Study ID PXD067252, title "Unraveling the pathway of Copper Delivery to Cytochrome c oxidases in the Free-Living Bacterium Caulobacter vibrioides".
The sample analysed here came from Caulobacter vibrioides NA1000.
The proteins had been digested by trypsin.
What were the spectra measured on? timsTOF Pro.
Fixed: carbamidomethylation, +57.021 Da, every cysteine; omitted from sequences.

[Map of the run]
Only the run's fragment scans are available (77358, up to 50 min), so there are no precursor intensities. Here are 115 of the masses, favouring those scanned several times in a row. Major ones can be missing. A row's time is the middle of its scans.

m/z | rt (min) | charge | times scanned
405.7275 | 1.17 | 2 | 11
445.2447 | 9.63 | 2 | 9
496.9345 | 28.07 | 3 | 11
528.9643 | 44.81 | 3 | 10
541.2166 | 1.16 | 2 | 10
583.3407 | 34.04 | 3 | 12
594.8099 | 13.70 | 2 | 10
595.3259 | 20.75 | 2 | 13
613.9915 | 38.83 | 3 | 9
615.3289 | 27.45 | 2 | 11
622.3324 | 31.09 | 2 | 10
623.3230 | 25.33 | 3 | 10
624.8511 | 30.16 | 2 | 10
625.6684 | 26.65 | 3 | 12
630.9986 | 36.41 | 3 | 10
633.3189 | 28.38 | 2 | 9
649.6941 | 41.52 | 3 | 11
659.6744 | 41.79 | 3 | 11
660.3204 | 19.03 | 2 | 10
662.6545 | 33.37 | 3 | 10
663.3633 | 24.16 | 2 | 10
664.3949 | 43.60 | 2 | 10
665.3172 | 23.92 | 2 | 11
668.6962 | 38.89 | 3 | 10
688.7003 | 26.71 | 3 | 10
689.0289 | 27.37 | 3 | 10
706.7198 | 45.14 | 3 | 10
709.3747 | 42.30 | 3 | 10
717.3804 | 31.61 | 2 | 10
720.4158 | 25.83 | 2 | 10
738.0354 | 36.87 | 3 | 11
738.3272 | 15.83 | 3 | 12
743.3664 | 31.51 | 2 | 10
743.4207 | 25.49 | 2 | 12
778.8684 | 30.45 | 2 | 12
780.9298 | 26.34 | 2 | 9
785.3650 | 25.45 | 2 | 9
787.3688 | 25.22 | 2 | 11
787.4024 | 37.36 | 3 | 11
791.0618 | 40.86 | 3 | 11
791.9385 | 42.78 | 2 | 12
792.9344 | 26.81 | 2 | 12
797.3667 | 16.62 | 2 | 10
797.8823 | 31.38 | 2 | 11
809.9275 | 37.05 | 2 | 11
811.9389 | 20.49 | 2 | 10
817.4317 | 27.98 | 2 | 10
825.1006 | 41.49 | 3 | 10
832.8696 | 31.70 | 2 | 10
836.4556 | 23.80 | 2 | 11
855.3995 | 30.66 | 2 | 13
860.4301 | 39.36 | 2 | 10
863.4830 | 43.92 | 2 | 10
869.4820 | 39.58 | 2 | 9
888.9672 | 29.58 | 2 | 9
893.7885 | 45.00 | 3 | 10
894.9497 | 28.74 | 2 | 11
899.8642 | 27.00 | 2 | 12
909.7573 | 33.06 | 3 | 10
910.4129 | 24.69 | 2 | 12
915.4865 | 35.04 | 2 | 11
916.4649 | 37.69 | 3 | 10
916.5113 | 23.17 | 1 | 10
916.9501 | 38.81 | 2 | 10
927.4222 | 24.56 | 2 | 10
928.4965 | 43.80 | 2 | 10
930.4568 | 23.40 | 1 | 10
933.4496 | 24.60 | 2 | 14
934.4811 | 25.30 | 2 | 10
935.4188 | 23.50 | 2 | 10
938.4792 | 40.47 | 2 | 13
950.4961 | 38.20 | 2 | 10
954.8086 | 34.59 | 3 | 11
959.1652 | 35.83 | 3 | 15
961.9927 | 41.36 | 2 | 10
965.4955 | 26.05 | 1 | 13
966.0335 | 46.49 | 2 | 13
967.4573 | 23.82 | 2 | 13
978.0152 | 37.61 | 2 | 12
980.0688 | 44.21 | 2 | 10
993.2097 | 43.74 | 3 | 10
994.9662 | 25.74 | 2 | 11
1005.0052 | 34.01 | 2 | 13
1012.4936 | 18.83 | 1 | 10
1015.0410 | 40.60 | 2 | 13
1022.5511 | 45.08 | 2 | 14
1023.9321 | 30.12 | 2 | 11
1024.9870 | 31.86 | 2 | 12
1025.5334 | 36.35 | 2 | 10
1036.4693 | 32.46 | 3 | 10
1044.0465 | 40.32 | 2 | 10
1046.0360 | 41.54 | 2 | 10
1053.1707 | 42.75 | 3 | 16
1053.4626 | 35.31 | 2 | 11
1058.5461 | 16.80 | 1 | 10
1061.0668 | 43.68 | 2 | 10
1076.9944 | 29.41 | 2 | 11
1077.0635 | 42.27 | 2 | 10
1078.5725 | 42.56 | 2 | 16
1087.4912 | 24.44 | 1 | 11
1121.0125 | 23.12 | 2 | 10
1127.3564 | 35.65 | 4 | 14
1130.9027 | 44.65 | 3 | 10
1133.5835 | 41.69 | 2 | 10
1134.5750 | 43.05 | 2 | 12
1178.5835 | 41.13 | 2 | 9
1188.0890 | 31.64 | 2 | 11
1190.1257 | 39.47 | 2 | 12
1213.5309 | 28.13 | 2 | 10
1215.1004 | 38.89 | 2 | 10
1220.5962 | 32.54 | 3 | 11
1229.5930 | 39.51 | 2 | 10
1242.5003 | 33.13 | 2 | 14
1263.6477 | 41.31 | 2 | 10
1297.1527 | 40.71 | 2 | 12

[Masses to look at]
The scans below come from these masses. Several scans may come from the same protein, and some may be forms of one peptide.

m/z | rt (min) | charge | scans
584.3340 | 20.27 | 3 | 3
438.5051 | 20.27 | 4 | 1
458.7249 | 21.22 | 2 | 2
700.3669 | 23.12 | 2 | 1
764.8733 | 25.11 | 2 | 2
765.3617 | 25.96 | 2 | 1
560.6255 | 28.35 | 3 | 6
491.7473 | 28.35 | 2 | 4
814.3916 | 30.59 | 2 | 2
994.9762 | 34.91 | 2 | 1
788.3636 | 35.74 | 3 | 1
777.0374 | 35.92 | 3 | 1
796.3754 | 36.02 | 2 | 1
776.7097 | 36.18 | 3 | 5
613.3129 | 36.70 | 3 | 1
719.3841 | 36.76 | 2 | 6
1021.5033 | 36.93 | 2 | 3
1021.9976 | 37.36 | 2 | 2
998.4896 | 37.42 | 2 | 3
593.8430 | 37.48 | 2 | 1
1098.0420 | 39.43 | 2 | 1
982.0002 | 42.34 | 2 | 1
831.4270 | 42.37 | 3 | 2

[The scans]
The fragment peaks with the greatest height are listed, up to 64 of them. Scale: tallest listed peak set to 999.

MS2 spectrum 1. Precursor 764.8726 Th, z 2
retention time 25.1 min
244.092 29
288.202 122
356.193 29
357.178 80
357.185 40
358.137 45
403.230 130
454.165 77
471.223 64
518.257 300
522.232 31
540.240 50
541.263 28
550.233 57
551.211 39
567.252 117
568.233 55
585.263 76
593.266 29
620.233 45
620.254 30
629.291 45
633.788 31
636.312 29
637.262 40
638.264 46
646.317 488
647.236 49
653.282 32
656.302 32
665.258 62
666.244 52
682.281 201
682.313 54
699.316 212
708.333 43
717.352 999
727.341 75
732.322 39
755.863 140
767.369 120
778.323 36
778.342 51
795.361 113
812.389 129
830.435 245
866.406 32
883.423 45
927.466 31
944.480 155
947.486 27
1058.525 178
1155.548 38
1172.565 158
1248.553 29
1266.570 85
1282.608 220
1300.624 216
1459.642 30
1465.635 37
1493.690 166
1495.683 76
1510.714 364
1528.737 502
Ion assignments: 244.09 -> DQ internal; 288.20 -> y2; 357.18 -> b3; 358.14 -> DQN internal; 403.23 -> y3; 471.22 -> b4; 518.26 -> y4; 567.25 -> b5-H2O; 568.23 -> b5-NH3; 585.26 -> b5; 629.29 -> y5-NH3; 646.32 -> y5; 682.28 -> b6-NH3; 699.32 -> b6; 708.33 -> y12(2+); 717.35 -> y6; 755.86 -> prec-H2O(2+); 795.36 -> b7-NH3; 812.39 -> b7; 830.44 -> y7; 866.41 -> b8-NH3; 883.42 -> b8; 927.47 -> y8-NH3; 944.48 -> y8; 1058.53 -> y9; 1155.55 -> y10-NH3; 1172.57 -> y10; 1282.61 -> y11-H2O; 1300.62 -> y11; 1528.74 -> prec
Top hit: LDQNNNLAQDDLR
Est. probability: 99%
From: a variant or close relative of TonB-dependent receptor (CCNA_03248, A0A0H3CB68)

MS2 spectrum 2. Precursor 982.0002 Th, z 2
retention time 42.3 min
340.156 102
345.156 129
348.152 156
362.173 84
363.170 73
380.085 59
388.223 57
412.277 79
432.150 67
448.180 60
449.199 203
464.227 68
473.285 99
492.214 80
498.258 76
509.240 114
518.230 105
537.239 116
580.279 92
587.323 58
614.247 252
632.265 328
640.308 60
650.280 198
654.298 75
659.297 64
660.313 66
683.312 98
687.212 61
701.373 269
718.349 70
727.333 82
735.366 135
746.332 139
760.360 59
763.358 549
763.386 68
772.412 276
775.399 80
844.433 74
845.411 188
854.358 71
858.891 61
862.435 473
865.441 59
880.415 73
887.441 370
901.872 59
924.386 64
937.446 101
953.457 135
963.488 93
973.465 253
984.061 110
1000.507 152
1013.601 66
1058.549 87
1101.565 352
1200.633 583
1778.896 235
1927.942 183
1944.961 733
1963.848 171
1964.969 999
Ion assignments: 348.15 -> b3; 362.17 -> PYT internal; 449.20 -> b4; 473.29 -> y4; 518.23 -> b5-H2O; 587.32 -> y5; 632.27 -> b6-H2O; 650.28 -> b6; 701.37 -> y6; 735.37 -> a7; 746.33 -> b7-NH3; 763.36 -> b7; 772.41 -> y7; 844.43 -> b8-H2O; 845.41 -> b8-NH3; 862.44 -> b8; 887.44 -> y8; 963.49 -> b9; 973.47 -> prec-NH3(2+); 1000.51 -> y9; 1058.55 -> b10-H2O; 1101.57 -> y10; 1200.63 -> y11; 1778.90 -> y16
Top hit: SPYTSNIVTLDANNNIAR
Est. probability: 99%
From: TonB-dependent receptor (CCNA_03248, A0A0H3CB68)

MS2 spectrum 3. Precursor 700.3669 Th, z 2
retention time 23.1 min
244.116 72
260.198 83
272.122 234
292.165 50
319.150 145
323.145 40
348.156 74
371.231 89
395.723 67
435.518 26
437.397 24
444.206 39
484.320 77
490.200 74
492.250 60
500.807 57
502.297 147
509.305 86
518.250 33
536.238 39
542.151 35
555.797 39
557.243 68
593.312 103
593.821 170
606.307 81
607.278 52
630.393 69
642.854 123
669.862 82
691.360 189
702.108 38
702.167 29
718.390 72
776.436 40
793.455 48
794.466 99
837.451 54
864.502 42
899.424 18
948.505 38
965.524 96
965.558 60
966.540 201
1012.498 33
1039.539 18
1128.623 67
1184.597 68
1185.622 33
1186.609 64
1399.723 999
Ion assignments: 260.20 -> y2; 272.12 -> b3; 371.23 -> y3-NH3; 502.30 -> y5; 536.24 -> b5; 555.80 -> y10-H2O(2+); 593.31 -> y11(2+); 607.28 -> b6; 630.39 -> y6; 642.85 -> y12(2+); 691.36 -> prec-H2O(2+); 776.44 -> y7-NH3; 793.46 -> y7; 864.50 -> y8; 948.51 -> y9-NH3; 965.56 -> y9; 1128.62 -> y10; 1185.62 -> y11; 1399.72 -> prec
Top hit: DVGYTAYKGGQIK
Est. probability: 99%
From: TonB-dependent receptor (CCNA_03248, A0A0H3CB68)

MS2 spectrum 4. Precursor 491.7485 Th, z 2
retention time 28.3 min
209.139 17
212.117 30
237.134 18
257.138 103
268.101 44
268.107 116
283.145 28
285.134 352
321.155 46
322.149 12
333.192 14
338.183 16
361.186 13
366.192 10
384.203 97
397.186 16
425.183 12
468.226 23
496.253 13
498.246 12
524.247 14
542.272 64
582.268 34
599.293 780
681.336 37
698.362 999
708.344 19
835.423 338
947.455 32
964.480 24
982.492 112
Ion assignments: 209.14 -> HV-CO internal; 237.13 -> HV internal; 257.14 -> a2; 285.13 -> b2; 321.16 -> y2-NH3; 338.18 -> y2; 361.19 -> VGGF internal; 366.19 -> b3-H2O; 384.20 -> b3; 425.18 -> GGFY internal; 468.23 -> y3-NH3; 498.25 -> b5; 542.27 -> y4; 582.27 -> y5-NH3; 599.29 -> y5; 681.34 -> y6-NH3; 698.36 -> y6; 835.42 -> y7; 982.49 -> prec
Top hit: FHVGGFYR
Est. probability: 99%
From: TonB-dependent receptor (CCNA_03248, A0A0H3CB68)

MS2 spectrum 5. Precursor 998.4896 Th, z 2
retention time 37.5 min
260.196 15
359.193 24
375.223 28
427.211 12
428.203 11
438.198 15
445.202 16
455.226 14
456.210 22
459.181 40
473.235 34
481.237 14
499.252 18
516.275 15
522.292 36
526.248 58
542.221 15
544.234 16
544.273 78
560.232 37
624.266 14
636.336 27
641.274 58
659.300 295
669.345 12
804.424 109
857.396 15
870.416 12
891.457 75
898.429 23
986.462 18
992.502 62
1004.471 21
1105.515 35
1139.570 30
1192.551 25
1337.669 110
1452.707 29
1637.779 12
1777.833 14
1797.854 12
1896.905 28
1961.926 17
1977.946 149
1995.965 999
Ion assignments: 260.20 -> y2; 359.19 -> b4; 375.22 -> y3; 455.23 -> b5-H2O; 456.21 -> b5-NH3; 473.24 -> b5; 516.28 -> a6; 522.29 -> y4; 544.27 -> b6; 636.34 -> y5; 659.30 -> b7; 669.35 -> y12(2+); 804.42 -> y7; 857.40 -> b9; 891.46 -> y8; 898.43 -> y17(2+); 986.46 -> b10-H2O; 992.50 -> y9; 1004.47 -> b10; 1105.52 -> b11; 1139.57 -> y10; 1192.55 -> b12; 1337.67 -> y12; 1452.71 -> y13; 1637.78 -> y15; 1777.83 -> y17-H2O; 1896.91 -> y18; 1995.97 -> prec
Top hit: VTGTNADPTFTSPANFDIK
Est. probability: 99%
From: a variant or close relative of TonB-dependent receptor (CCNA_03248, A0A0H3CB68)

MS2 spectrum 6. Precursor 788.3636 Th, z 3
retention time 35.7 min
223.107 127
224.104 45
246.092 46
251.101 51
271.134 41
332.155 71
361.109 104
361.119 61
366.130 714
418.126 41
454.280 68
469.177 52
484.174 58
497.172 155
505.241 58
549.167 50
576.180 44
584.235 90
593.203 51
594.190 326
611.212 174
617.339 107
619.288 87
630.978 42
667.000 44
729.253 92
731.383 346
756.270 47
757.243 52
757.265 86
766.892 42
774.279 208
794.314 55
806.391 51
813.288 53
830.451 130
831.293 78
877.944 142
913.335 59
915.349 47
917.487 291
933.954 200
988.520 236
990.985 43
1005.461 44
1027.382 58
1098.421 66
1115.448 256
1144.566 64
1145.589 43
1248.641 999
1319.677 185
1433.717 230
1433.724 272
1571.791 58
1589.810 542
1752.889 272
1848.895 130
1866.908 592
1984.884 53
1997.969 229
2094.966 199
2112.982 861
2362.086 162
Ion assignments: 223.11 -> a2; 246.09 -> MN internal; 251.10 -> b2; 361.12 -> DMN internal; 366.13 -> b3; 454.28 -> y4; 469.18 -> a4; 497.17 -> b4; 593.20 -> b5-H2O; 594.19 -> b5-NH3; 611.21 -> b5; 617.34 -> y5; 731.38 -> y6; 756.27 -> b6-H2O; 757.24 -> b6-NH3; 766.89 -> y14(2+); 774.28 -> b6; 813.29 -> b7-H2O; 830.45 -> y7; 831.29 -> b7; 913.34 -> b8-NH3; 917.49 -> y8; 933.95 -> y17(2+); 988.52 -> y9; 990.99 -> y18-NH3(2+); 1027.38 -> b9-NH3; 1098.42 -> b10-NH3; 1115.45 -> b10; 1248.64 -> y11; 1319.68 -> y12; 1433.72 -> y13; 1571.79 -> y15-H2O; 1589.81 -> y15; 1752.89 -> y16; 1848.90 -> y17-H2O; 1866.91 -> y17; 1997.97 -> y18; 2094.97 -> y19-H2O; 2112.98 -> y19
Top hit: SYDMNYGVNAPYASVNYHIGK
Est. probability: 99%
From: a variant or close relative of TonB-dependent receptor (CCNA_03248, A0A0H3CB68)

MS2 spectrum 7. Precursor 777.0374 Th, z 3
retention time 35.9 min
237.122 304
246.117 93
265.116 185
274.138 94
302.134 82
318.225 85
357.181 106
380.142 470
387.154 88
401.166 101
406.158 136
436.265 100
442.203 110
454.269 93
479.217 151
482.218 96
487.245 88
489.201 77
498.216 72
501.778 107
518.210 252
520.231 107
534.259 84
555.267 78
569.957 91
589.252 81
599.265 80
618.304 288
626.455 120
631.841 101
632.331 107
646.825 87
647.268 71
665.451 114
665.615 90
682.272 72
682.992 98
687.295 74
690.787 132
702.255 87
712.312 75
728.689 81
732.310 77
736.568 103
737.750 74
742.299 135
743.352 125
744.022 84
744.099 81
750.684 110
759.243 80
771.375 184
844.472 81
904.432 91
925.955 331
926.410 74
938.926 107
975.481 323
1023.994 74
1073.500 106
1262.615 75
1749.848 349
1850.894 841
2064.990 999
Ion assignments: 237.12 -> a2; 265.12 -> b2; 302.13 -> N(+0.98)SV internal; 380.14 -> b3; 436.27 -> y4-H2O; 454.27 -> y4; 479.22 -> b4; 501.78 -> y9(2+); 631.84 -> y11(2+); 743.35 -> y20(3+); 771.38 -> prec-NH3(3+); 844.47 -> y7; 925.96 -> y17(2+); 975.48 -> y18(2+); 1023.99 -> y19-H2O(2+); 1749.85 -> y16; 1850.89 -> y17; 2064.99 -> y19
Top hit: TYDVTN(+0.98)SVDAPYASINYHIGK
Est. probability: 80%
From: TonB-dependent receptor (CCNA_03248, A0A0H3CB68), if the peptide is right

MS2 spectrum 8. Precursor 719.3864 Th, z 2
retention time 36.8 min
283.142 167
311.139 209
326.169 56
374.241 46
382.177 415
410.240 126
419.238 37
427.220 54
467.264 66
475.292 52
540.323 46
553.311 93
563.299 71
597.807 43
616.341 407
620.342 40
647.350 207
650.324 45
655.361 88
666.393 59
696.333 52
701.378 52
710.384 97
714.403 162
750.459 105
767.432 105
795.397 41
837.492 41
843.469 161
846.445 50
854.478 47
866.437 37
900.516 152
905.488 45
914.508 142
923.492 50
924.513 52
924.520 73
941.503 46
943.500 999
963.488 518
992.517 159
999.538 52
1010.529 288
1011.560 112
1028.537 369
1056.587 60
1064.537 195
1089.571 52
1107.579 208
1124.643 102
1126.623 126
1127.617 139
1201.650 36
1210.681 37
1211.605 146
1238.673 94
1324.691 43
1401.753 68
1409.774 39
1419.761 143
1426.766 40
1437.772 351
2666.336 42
Ion assignments: 374.24 -> b3; 475.29 -> b4; 696.33 -> y6; 710.38 -> prec-H2O(2+); 795.40 -> y7; 866.44 -> y8; 963.49 -> y9; 1064.54 -> y10; 1211.61 -> y11; 1324.69 -> y12
Top hit: ILFTPAVNYNTGK
Est. probability: 90%
From: a variant or close relative of TonB-dependent receptor (CCNA_03248, A0A0H3CB68)
Probable second peptide in the scan: IARPDLTSSSPIAQVGAAELR, charge 3, m/z 718.06; its peaks: 553.31 -> b5; 616.34 -> y6; 666.39 -> b6; 843.47 -> y8; 854.48 -> b8; 914.51 -> y9; 941.50 -> b9; 1028.54 -> b10; 1124.64 -> y11; 1238.67 -> b12; 1437.77 -> b14

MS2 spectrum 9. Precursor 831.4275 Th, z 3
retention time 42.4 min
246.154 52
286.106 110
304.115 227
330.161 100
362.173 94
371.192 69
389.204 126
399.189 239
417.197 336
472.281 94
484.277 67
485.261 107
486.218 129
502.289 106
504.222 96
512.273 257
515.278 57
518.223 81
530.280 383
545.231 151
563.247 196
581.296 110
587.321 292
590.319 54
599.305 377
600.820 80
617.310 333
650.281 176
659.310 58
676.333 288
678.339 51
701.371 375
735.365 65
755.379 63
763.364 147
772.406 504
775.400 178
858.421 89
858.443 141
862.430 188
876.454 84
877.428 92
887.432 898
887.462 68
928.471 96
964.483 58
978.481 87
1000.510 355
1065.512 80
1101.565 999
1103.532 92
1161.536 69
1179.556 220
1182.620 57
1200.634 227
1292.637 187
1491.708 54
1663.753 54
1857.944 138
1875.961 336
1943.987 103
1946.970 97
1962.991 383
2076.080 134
Against scan 2, the neutral mass is about 529.27 Da heavier. The peaks in common include scan 2's y5, y6, y7, y8, y9, y10 and y11. Shifted by that mass: scan 2's b3 to 877.43 (b8 here), b4 to 978.48 (b9 here), b6 to 1179.56 (b11 here), b7 to 1292.64 (b12 here).
Ion assignments: 246.15 -> y2; 286.11 -> b3-H2O; 304.12 -> b3; 362.17 -> PYT internal; 389.20 -> a4; 399.19 -> b4-H2O; 417.20 -> b4; 502.29 -> a5; 512.27 -> b5-H2O; 530.28 -> b5; 563.25 -> PYTSN internal; 587.32 -> y5; 599.31 -> b6-H2O; 600.82 -> y11(2+); 617.31 -> b6; 676.33 -> PYTSNI internal; 701.37 -> y6; 755.38 -> y7-NH3; 772.41 -> y7; 877.43 -> b8; 887.43 -> y8; 978.48 -> b9; 1000.51 -> y9; 1065.51 -> b10; 1101.57 -> y10; 1161.54 -> b11-H2O; 1179.56 -> b11; 1182.62 -> y11-H2O; 1200.63 -> y11; 1292.64 -> b12; 1857.94 -> y17-H2O; 1875.96 -> y17; 1962.99 -> y18; 2076.08 -> y19
Top hit: TDSLLSPYTSNIVTLDANNNIAR
Est. probability: 99%
From: TonB-dependent receptor (CCNA_03248, A0A0H3CB68)

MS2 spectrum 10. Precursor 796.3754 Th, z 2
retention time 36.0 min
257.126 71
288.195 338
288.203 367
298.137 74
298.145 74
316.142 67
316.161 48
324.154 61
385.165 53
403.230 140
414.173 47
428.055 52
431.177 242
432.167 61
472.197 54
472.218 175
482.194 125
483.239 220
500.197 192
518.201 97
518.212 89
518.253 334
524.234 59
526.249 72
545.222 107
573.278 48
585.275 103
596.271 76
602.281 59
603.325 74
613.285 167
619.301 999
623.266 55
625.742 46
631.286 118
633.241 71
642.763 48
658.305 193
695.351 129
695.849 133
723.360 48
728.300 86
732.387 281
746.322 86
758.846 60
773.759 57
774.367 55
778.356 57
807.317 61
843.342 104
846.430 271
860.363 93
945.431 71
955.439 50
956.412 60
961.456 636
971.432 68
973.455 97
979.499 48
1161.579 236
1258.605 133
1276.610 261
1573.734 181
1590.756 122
Ion assignments: 288.20 -> y2; 298.14 -> b3-H2O; 403.23 -> y3; 431.18 -> b4; 500.20 -> b5-H2O; 518.21 -> b5; 518.25 -> y4; 602.28 -> y5-NH3; 613.29 -> b6-H2O; 619.30 -> y5; 631.29 -> b6; 695.35 -> y12(2+); 695.85 -> y12(2+) isotope; 728.30 -> b7-H2O; 732.39 -> y6; 746.32 -> b7; 843.34 -> b8-NH3; 846.43 -> y7; 860.36 -> b8; 955.44 -> b9-H2O; 956.41 -> b9-NH3; 961.46 -> y8; 973.46 -> b9; 1161.58 -> y10; 1258.61 -> y11-H2O; 1276.61 -> y11
Top hit: SDIDSLDNITN(+0.98)DLR
Est. probability: 98%
From: TonB-dependent receptor (CCNA_03248, A0A0H3CB68)

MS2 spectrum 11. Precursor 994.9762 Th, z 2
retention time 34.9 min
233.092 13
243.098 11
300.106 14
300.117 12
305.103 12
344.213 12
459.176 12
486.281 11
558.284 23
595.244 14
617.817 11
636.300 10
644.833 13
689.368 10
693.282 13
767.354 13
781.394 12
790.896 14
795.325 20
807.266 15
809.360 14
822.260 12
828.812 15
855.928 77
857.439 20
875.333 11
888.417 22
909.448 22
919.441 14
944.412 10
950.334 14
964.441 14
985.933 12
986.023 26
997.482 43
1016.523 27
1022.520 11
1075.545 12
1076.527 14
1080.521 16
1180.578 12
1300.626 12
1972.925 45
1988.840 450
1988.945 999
Ion assignments: 595.24 -> b5; 689.37 -> y7; 781.39 -> y16-H2O(2+); 809.36 -> b7; 855.93 -> y17(2+); 909.45 -> y9; 1022.52 -> y10; 1080.52 -> b10; 1180.58 -> y12; 1988.95 -> prec
Top hit: YDMGKVDGTLYGAELGGSR
Est. probability: 90%
From: TonB-dependent receptor (CCNA_03248, A0A0H3CB68)

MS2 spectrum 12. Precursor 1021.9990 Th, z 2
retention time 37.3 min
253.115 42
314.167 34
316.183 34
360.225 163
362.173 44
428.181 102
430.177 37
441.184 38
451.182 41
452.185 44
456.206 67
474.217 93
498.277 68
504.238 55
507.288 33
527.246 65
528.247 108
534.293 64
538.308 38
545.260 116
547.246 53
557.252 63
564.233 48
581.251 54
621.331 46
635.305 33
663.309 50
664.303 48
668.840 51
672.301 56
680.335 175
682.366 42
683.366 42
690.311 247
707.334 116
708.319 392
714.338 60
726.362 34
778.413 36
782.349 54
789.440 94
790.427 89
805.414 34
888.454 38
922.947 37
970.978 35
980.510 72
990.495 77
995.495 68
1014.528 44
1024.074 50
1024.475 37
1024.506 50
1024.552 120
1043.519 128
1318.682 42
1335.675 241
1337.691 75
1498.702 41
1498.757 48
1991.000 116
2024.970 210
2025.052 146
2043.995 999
Ion assignments: 360.23 -> y3; 362.17 -> YPT internal; 451.18 -> TN(+0.98)AY internal; 456.21 -> b5-H2O; 474.22 -> b5; 507.29 -> y4; 527.25 -> b6-H2O; 545.26 -> b6; 621.33 -> y5; 690.31 -> b7-H2O; 708.32 -> b7; 789.44 -> y7; 990.50 -> y9; 1335.68 -> y12; 1498.76 -> y13
Top hit: VTGTN(+0.98)AYPTFSNPANFNVK
Est. probability: 85%
From: TonB-dependent receptor (CCNA_03248, A0A0H3CB68)

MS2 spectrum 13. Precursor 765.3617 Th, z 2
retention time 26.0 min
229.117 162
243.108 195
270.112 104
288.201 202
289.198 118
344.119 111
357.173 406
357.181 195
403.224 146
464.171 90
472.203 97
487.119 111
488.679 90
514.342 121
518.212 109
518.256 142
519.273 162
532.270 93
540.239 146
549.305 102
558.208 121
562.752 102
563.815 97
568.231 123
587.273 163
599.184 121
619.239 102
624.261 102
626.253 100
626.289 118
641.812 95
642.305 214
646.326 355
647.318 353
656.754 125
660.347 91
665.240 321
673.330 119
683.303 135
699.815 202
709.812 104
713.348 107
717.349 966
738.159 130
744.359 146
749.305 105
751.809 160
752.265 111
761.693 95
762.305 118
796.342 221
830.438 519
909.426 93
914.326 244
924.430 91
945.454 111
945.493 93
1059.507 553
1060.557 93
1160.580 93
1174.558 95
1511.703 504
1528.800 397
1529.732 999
Relative to scan 1, this peptide measures about 0.98 Da heavier. The peaks in common include scan 1's b3, y2, y3, y4, y5, y6 and y7. Moved by the same mass: that scan's y8 to 945.45, y9 to 1059.51.
Ion assignments: 229.12 -> b2; 288.20 -> y2; 344.12 -> NNN(+0.98) internal; 357.17 -> b3; 403.22 -> y3; 472.20 -> QDDL internal; 518.26 -> y4; 568.23 -> b5-NH3; 587.27 -> y10(2+); 642.31 -> y11-H2O(2+); 646.33 -> y5; 699.82 -> y12-H2O(2+); 717.35 -> y6; 796.34 -> b7-NH3; 830.44 -> y7; 945.45 -> y8; 1059.51 -> y9
Top hit: LDQNNN(+0.98)LAQDDLR
Est. probability: 95%
From: a variant or close relative of TonB-dependent receptor (CCNA_03248, A0A0H3CB68)

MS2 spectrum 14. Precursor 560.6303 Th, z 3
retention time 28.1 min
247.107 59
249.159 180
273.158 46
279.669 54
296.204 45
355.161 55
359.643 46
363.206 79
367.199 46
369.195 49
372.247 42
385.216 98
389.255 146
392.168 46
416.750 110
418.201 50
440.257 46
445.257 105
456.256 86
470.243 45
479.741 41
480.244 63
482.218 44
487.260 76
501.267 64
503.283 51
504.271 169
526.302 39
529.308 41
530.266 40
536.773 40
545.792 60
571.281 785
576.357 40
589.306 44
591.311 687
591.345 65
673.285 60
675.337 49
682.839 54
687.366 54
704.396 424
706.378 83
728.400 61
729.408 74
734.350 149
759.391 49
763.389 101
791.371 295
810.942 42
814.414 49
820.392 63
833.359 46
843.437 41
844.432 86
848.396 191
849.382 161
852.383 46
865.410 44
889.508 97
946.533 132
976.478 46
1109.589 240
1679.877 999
Ion assignments: 385.22 -> b3; 389.26 -> y3; 416.75 -> y7(2+); 445.26 -> y8(2+); 456.26 -> b4; 479.74 -> b9-H2O(2+); 487.26 -> y4-NH3; 504.27 -> y4; 536.77 -> b10-NH3(2+); 571.28 -> b5; 591.31 -> y5; 687.37 -> y6-NH3; 704.40 -> y6; 734.35 -> b6; 791.37 -> b7; 820.39 -> a8; 848.40 -> b8; 889.51 -> y8; 946.53 -> y9; 976.48 -> b9; 1109.59 -> y10; 1679.88 -> prec
Top hit: RLDADYGGKISDTLR
Est. probability: 99%
From: TonB-dependent receptor (CCNA_03248, A0A0H3CB68)

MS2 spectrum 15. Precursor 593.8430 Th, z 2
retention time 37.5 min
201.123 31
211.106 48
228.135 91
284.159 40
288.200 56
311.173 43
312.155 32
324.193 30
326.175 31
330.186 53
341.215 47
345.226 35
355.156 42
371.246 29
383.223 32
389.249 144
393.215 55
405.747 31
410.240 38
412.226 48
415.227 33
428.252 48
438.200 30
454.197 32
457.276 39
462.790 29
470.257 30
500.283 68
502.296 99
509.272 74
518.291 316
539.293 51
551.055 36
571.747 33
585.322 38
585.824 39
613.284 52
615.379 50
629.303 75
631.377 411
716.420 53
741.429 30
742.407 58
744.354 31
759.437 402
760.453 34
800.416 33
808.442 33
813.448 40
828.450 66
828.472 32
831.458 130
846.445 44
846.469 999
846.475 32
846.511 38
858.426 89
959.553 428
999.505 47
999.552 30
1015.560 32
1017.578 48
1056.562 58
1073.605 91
Ion assignments: 201.12 -> LS internal; 211.11 -> b2-NH3; 228.14 -> b2; 288.20 -> y2; 324.19 -> b3-NH3; 341.22 -> b3; 371.25 -> y3-H2O; 389.25 -> y3; 410.24 -> b4-H2O; 415.23 -> y7-NH3(2+); 428.25 -> b4; 500.28 -> y4-H2O; 518.29 -> y4; 585.32 -> prec-NH3(2+); 585.82 -> prec-NH3(2+) isotope; 631.38 -> y5; 741.43 -> y6-H2O; 742.41 -> y6-NH3; 759.44 -> y6; 828.45 -> y7-H2O; 846.47 -> y7; 959.55 -> y8; 1056.56 -> y9-NH3; 1073.61 -> y9
Top hit: LNLSQIETIR
Est. probability: 99%
From: TonB-dependent receptor (CCNA_03248, A0A0H3CB68)

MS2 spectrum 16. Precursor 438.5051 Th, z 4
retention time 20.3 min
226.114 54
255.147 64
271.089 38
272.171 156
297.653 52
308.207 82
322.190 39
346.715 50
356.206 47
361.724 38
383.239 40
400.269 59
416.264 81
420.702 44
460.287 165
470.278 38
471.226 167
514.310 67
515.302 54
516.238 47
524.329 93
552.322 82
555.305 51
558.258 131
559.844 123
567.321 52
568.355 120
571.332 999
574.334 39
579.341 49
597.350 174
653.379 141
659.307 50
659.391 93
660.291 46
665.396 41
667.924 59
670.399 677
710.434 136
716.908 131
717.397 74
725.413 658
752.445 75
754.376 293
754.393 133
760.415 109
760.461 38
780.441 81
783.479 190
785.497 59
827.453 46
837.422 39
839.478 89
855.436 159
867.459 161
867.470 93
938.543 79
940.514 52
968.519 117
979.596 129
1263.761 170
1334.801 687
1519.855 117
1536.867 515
Ion assignments: 255.15 -> y2-NH3; 272.17 -> y2; 356.21 -> AQR internal; 383.24 -> y3-NH3; 400.27 -> y3; 514.31 -> y4; 559.84 -> y10-NH3(2+); 568.36 -> y10(2+); 571.33 -> y5; 653.38 -> y6-NH3; 659.39 -> y12-NH3(2+); 670.40 -> y6; 716.91 -> y13-NH3(2+); 725.41 -> y13(2+); 754.38 -> b7-H2O; 760.42 -> y14-NH3(2+); 780.44 -> b15-NH3(2+); 783.48 -> y7; 968.52 -> b9; 979.60 -> y9; 1263.76 -> y11; 1334.80 -> y12; 1519.86 -> y14-NH3; 1536.87 -> y14
Top hit: ITSDAQRPVLVGNKPR
Est. probability: 99%
From: a variant or close relative of TonB-dependent receptor (CCNA_03248, A0A0H3CB68)

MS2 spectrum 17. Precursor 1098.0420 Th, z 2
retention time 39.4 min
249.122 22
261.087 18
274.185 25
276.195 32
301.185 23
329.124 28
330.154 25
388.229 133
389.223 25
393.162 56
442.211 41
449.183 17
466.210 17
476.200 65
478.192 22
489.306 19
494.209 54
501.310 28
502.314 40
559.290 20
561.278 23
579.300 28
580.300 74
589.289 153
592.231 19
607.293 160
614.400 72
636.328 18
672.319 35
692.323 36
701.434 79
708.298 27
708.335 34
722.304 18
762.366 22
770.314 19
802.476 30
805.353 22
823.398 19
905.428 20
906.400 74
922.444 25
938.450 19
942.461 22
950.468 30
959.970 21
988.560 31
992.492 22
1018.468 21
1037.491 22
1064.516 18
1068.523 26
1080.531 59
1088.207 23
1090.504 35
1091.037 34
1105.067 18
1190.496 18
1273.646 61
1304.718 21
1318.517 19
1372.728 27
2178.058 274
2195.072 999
Ion assignments: 274.19 -> y2; 388.23 -> y3; 393.16 -> b3; 466.21 -> a4; 476.20 -> b4-H2O; 494.21 -> b4; 501.31 -> y4; 579.30 -> a5; 580.30 -> y11(2+); 589.29 -> b5-H2O; 607.29 -> b5; 614.40 -> y5; 701.43 -> y6; 708.34 -> b6; 802.48 -> y7; 805.35 -> b7-H2O; 922.44 -> b8; 950.47 -> y18-NH3(2+); 1018.47 -> b9-H2O; 1190.50 -> b11-H2O; 1273.65 -> y12; 1372.73 -> y13; 2195.07 -> prec
Top hit: FMNTLTDVNGDGQTSLINVR
Est. probability: 99%
From: TonB-dependent receptor (CCNA_03248, A0A0H3CB68)

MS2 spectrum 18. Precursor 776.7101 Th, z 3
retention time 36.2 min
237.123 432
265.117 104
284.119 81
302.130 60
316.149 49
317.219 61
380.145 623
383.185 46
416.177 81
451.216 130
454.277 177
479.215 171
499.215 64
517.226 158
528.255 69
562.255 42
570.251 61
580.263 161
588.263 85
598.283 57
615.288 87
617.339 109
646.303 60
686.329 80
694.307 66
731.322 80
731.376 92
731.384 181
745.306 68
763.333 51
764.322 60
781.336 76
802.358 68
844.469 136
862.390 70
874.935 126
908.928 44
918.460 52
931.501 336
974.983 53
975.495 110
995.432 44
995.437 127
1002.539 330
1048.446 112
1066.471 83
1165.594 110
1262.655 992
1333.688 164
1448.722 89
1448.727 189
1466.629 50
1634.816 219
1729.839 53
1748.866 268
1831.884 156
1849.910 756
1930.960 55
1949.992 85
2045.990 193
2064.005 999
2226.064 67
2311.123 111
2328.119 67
Ion assignments: 237.12 -> a2; 265.12 -> b2; 316.15 -> DVT internal; 317.22 -> y3; 380.15 -> b3; 416.18 -> NSVD internal; 451.22 -> a4; 454.28 -> y4; 479.22 -> b4; 528.26 -> INYH internal; 562.26 -> b5-H2O; 580.26 -> b5; 617.34 -> y5; 694.31 -> b6; 731.38 -> y6; 763.33 -> b7-H2O; 781.34 -> b7; 844.47 -> y7; 862.39 -> b8-H2O; 874.94 -> y16(2+); 931.50 -> y8; 974.98 -> y18(2+); 995.43 -> b9; 1002.54 -> y9; 1066.47 -> b10; 1165.59 -> y10; 1262.66 -> y11; 1333.69 -> y12; 1448.72 -> y13; 1634.82 -> y15; 1748.87 -> y16; 1831.88 -> y17-H2O; 1849.91 -> y17; 1930.96 -> y18-H2O; 2045.99 -> y19-H2O; 2064.01 -> y19; 2328.12 -> prec
Top hit: TYDVTNSVDAPYASINYHIGK
Est. probability: 99%
From: TonB-dependent receptor (CCNA_03248, A0A0H3CB68)

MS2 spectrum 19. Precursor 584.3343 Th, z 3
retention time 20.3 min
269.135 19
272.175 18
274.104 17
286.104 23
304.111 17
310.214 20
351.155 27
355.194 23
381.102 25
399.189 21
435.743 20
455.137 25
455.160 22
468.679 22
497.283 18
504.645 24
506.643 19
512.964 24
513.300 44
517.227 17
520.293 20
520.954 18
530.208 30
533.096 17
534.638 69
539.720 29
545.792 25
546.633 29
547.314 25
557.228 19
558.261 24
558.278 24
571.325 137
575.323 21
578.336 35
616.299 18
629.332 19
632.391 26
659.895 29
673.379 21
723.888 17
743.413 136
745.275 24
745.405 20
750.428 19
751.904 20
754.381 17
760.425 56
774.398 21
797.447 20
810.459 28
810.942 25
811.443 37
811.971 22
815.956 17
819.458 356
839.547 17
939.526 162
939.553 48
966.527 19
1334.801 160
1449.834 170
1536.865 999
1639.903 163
Same neutral mass as scan 16, in a different charge state and at about the same time. Shared peaks include scan 16's y2, y5, y12 and y14.
Ion assignments: 272.18 -> y2; 274.10 -> SDA internal; 310.21 -> PVL internal; 399.19 -> b4-H2O; 497.28 -> y4-NH3; 571.33 -> y5; 578.34 -> prec-H2O(3+); 616.30 -> b6; 632.39 -> y11(2+); 754.38 -> b7-H2O; 760.43 -> y14-NH3(2+); 810.46 -> y15-H2O(2+); 810.94 -> y15-NH3(2+); 811.44 -> y15-NH3(2+) isotope; 819.46 -> y15(2+); 1334.80 -> y12; 1449.83 -> y13; 1536.87 -> y14
Top hit: ITSDAQRPVLVGNKPR
Est. probability: 99%
From: a variant or close relative of TonB-dependent receptor (CCNA_03248, A0A0H3CB68)

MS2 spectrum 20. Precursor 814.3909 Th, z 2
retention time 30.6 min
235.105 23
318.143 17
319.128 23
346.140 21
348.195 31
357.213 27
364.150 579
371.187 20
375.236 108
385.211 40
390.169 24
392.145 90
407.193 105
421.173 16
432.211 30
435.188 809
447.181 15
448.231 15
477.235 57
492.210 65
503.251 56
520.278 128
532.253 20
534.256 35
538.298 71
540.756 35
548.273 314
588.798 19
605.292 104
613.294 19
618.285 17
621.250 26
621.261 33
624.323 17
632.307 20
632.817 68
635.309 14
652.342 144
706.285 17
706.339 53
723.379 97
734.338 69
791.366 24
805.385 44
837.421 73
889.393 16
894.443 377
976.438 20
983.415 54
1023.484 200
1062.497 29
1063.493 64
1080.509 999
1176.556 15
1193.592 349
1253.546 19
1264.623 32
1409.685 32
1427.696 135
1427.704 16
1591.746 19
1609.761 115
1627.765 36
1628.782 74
Ion assignments: 346.14 -> b3-H2O; 348.20 -> YAI internal; 364.15 -> b3; 375.24 -> y3; 407.19 -> a4; 435.19 -> b4; 477.24 -> EYAI internal; 520.28 -> a5; 538.30 -> y4; 540.76 -> y10(2+); 548.27 -> b5; 605.29 -> b6; 632.82 -> y12(2+); 635.31 -> y5-NH3; 652.34 -> y5; 706.34 -> a7; 723.38 -> y6; 734.34 -> b7; 791.37 -> b8; 805.39 -> prec-H2O(2+); 837.42 -> y7; 894.44 -> y8; 976.44 -> b10; 1023.48 -> y9; 1062.50 -> y10-H2O; 1063.49 -> y10-NH3; 1080.51 -> y10; 1176.56 -> y11-NH3; 1193.59 -> y11; 1253.55 -> b12; 1264.62 -> y12; 1409.69 -> y13-H2O; 1427.70 -> y13; 1627.77 -> prec
Top hit: AEYAIGEGNANYSIR
Est. probability: 99%
From: a variant or close relative of TonB-dependent receptor (CCNA_03248, A0A0H3CB68)

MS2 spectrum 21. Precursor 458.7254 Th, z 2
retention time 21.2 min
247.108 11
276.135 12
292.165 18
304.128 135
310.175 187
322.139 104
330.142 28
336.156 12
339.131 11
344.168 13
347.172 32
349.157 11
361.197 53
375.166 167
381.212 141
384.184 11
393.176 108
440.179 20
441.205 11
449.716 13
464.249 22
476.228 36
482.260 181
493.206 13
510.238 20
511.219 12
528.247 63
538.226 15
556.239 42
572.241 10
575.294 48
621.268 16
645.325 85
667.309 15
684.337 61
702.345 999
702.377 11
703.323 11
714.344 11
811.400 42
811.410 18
Against scan 3, the neutral mass is about 483.28 Da lighter. Shifted by that mass: scan 3's y7 to 310.18 (y2 here), y8 to 381.21 (y3 here), y10 to 645.33 (y5 here), y11 to 702.35 (y6 here).
Ion assignments: 292.17 -> y2-H2O; 304.13 -> GYT-H2O internal; 310.18 -> y2; 322.14 -> GYT internal; 336.16 -> YTA internal; 381.21 -> y3; 393.18 -> GYTA internal; 449.72 -> prec-H2O(2+); 464.25 -> y4-H2O; 482.26 -> y4; 645.33 -> y5; 684.34 -> y6-H2O; 702.35 -> y6
Top hit: DVGYTAYK
Est. probability: 99%
From: TonB-dependent receptor (CCNA_03248, A0A0H3CB68)

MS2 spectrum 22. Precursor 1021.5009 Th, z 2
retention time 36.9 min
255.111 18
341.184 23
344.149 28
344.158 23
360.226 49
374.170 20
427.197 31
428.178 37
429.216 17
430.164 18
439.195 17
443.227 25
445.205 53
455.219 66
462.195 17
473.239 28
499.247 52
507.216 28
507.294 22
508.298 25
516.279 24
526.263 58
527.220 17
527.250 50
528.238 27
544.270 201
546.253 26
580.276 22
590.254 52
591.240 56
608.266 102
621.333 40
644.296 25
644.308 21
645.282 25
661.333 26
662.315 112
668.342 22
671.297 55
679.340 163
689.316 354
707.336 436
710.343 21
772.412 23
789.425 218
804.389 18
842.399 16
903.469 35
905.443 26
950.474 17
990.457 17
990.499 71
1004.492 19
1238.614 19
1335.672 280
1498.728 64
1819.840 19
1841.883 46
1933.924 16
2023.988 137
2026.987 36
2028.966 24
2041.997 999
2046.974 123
Against scan 12, this peptide measures about 1.00 Da lighter. Recurring here: scan 12's y3, y4, y5, y7, y9, y12 and y13. Moved by the same mass: that scan's b6 to 544.27, b7 to 707.34.
Ion assignments: 341.18 -> b4-H2O; 344.16 -> GTNA internal; 360.23 -> y3; 374.17 -> TGTN internal; 455.22 -> b5-H2O; 473.24 -> b5; 507.29 -> y4; 516.28 -> a6; 526.26 -> b6-H2O; 527.25 -> b6-NH3; 544.27 -> b6; 621.33 -> y5; 644.31 -> PTFSNP internal; 668.34 -> y12(2+); 679.34 -> a7; 689.32 -> b7-H2O; 707.34 -> b7; 772.41 -> y7-NH3; 789.43 -> y7; 804.39 -> b8; 842.40 -> y15(2+); 903.47 -> y8; 905.44 -> b9; 990.50 -> y9; 1238.61 -> y11; 1335.67 -> y12; 1498.73 -> y13; 1841.88 -> y17; 2042.00 -> prec
Top hit: VTGTNAYPTFSNPANFNVK
Est. probability: 99%
From: TonB-dependent receptor (CCNA_03248, A0A0H3CB68)

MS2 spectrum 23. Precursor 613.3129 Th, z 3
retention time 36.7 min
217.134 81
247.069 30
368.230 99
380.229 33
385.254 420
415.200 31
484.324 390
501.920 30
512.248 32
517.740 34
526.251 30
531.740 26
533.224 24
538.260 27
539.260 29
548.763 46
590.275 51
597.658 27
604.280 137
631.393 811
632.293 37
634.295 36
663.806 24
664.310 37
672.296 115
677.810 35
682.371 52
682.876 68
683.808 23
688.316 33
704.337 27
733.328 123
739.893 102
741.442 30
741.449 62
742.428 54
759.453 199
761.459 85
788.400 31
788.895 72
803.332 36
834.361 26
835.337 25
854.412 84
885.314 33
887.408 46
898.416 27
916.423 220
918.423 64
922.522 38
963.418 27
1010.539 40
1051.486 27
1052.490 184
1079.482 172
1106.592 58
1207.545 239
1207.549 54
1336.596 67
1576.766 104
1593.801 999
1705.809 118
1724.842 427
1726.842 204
Ion assignments: 217.13 -> a2; 368.23 -> y3-NH3; 380.23 -> y6(2+); 385.25 -> y3; 415.20 -> b7(2+); 484.32 -> y4; 531.74 -> b9-NH3(2+); 604.28 -> b10(2+); 631.39 -> y5; 677.81 -> b11(2+); 682.37 -> y11(2+); 682.88 -> y11(2+) isotope; 739.89 -> y12(2+); 742.43 -> y6-NH3; 759.45 -> y6; 788.40 -> y13-H2O(2+); 788.90 -> y13-NH3(2+); 854.41 -> y14-NH3(2+); 898.42 -> b8-H2O; 916.42 -> b8; 922.52 -> y7; 1051.49 -> a9; 1079.48 -> b9; 1106.59 -> y9; 1207.55 -> b10; 1336.60 -> b11-H2O; 1576.77 -> y13-NH3; 1593.80 -> y13; 1724.84 -> y14
Top hit: LMDDRTPSYQFVPIR
Est. probability: 99%
From: TonB-dependent receptor (CCNA_03248, A0A0H3CB68)

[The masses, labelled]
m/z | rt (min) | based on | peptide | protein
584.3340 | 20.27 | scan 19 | ITSDAQRPVLVGNKPR | a variant or close relative of TonB-dependent receptor (A0A0H3CB68)
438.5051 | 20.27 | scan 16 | ITSDAQRPVLVGNKPR | a variant or close relative of TonB-dependent receptor (A0A0H3CB68)
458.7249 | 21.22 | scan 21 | DVGYTAYK | TonB-dependent receptor (A0A0H3CB68)
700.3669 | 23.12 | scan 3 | DVGYTAYKGGQIK | TonB-dependent receptor (A0A0H3CB68)
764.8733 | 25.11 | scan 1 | LDQNNNLAQDDLR | a variant or close relative of TonB-dependent receptor (A0A0H3CB68)
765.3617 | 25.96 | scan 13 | LDQNNN(+0.98)LAQDDLR | a variant or close relative of TonB-dependent receptor (A0A0H3CB68)
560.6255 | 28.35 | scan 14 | RLDADYGGKISDTLR | TonB-dependent receptor (A0A0H3CB68)
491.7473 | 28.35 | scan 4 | FHVGGFYR | TonB-dependent receptor (A0A0H3CB68)
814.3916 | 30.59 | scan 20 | AEYAIGEGNANYSIR | a variant or close relative of TonB-dependent receptor (A0A0H3CB68)
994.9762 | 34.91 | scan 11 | YDMGKVDGTLYGAELGGSR | TonB-dependent receptor (A0A0H3CB68)
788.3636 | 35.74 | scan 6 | SYDMNYGVNAPYASVNYHIGK | a variant or close relative of TonB-dependent receptor (A0A0H3CB68)
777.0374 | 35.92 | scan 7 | TYDVTN(+0.98)SVDAPYASINYHIGK (uncertain) | TonB-dependent receptor (A0A0H3CB68), if the peptide is right
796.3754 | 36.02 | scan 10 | SDIDSLDNITN(+0.98)DLR | TonB-dependent receptor (A0A0H3CB68)
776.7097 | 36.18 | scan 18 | TYDVTNSVDAPYASINYHIGK | TonB-dependent receptor (A0A0H3CB68)
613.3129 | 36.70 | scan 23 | LMDDRTPSYQFVPIR | TonB-dependent receptor (A0A0H3CB68)
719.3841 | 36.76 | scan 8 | ILFTPAVNYNTGK | a variant or close relative of TonB-dependent receptor (A0A0H3CB68)
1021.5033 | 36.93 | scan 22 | VTGTNAYPTFSNPANFNVK | TonB-dependent receptor (A0A0H3CB68)
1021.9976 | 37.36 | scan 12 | VTGTN(+0.98)AYPTFSNPANFNVK | TonB-dependent receptor (A0A0H3CB68)
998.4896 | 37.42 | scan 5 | VTGTNADPTFTSPANFDIK | a variant or close relative of TonB-dependent receptor (A0A0H3CB68)
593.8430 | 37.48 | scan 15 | LNLSQIETIR | TonB-dependent receptor (A0A0H3CB68)
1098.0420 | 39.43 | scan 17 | FMNTLTDVNGDGQTSLINVR | TonB-dependent receptor (A0A0H3CB68)
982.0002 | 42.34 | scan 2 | SPYTSNIVTLDANNNIAR | TonB-dependent receptor (A0A0H3CB68)
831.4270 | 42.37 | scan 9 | TDSLLSPYTSNIVTLDANNNIAR | TonB-dependent receptor (A0A0H3CB68)

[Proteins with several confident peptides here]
- Scans 1, 2, 3, 4, 5, 6, 8, 9, 10, 11, 12, 13, 14, 15, 16, 17, 18, 19, 20, 21, 22 and 23: 19 peptides of TonB-dependent receptor (CCNA_03248, A0A0H3CB68) or of its close relatives. Scan 7 may belong here too.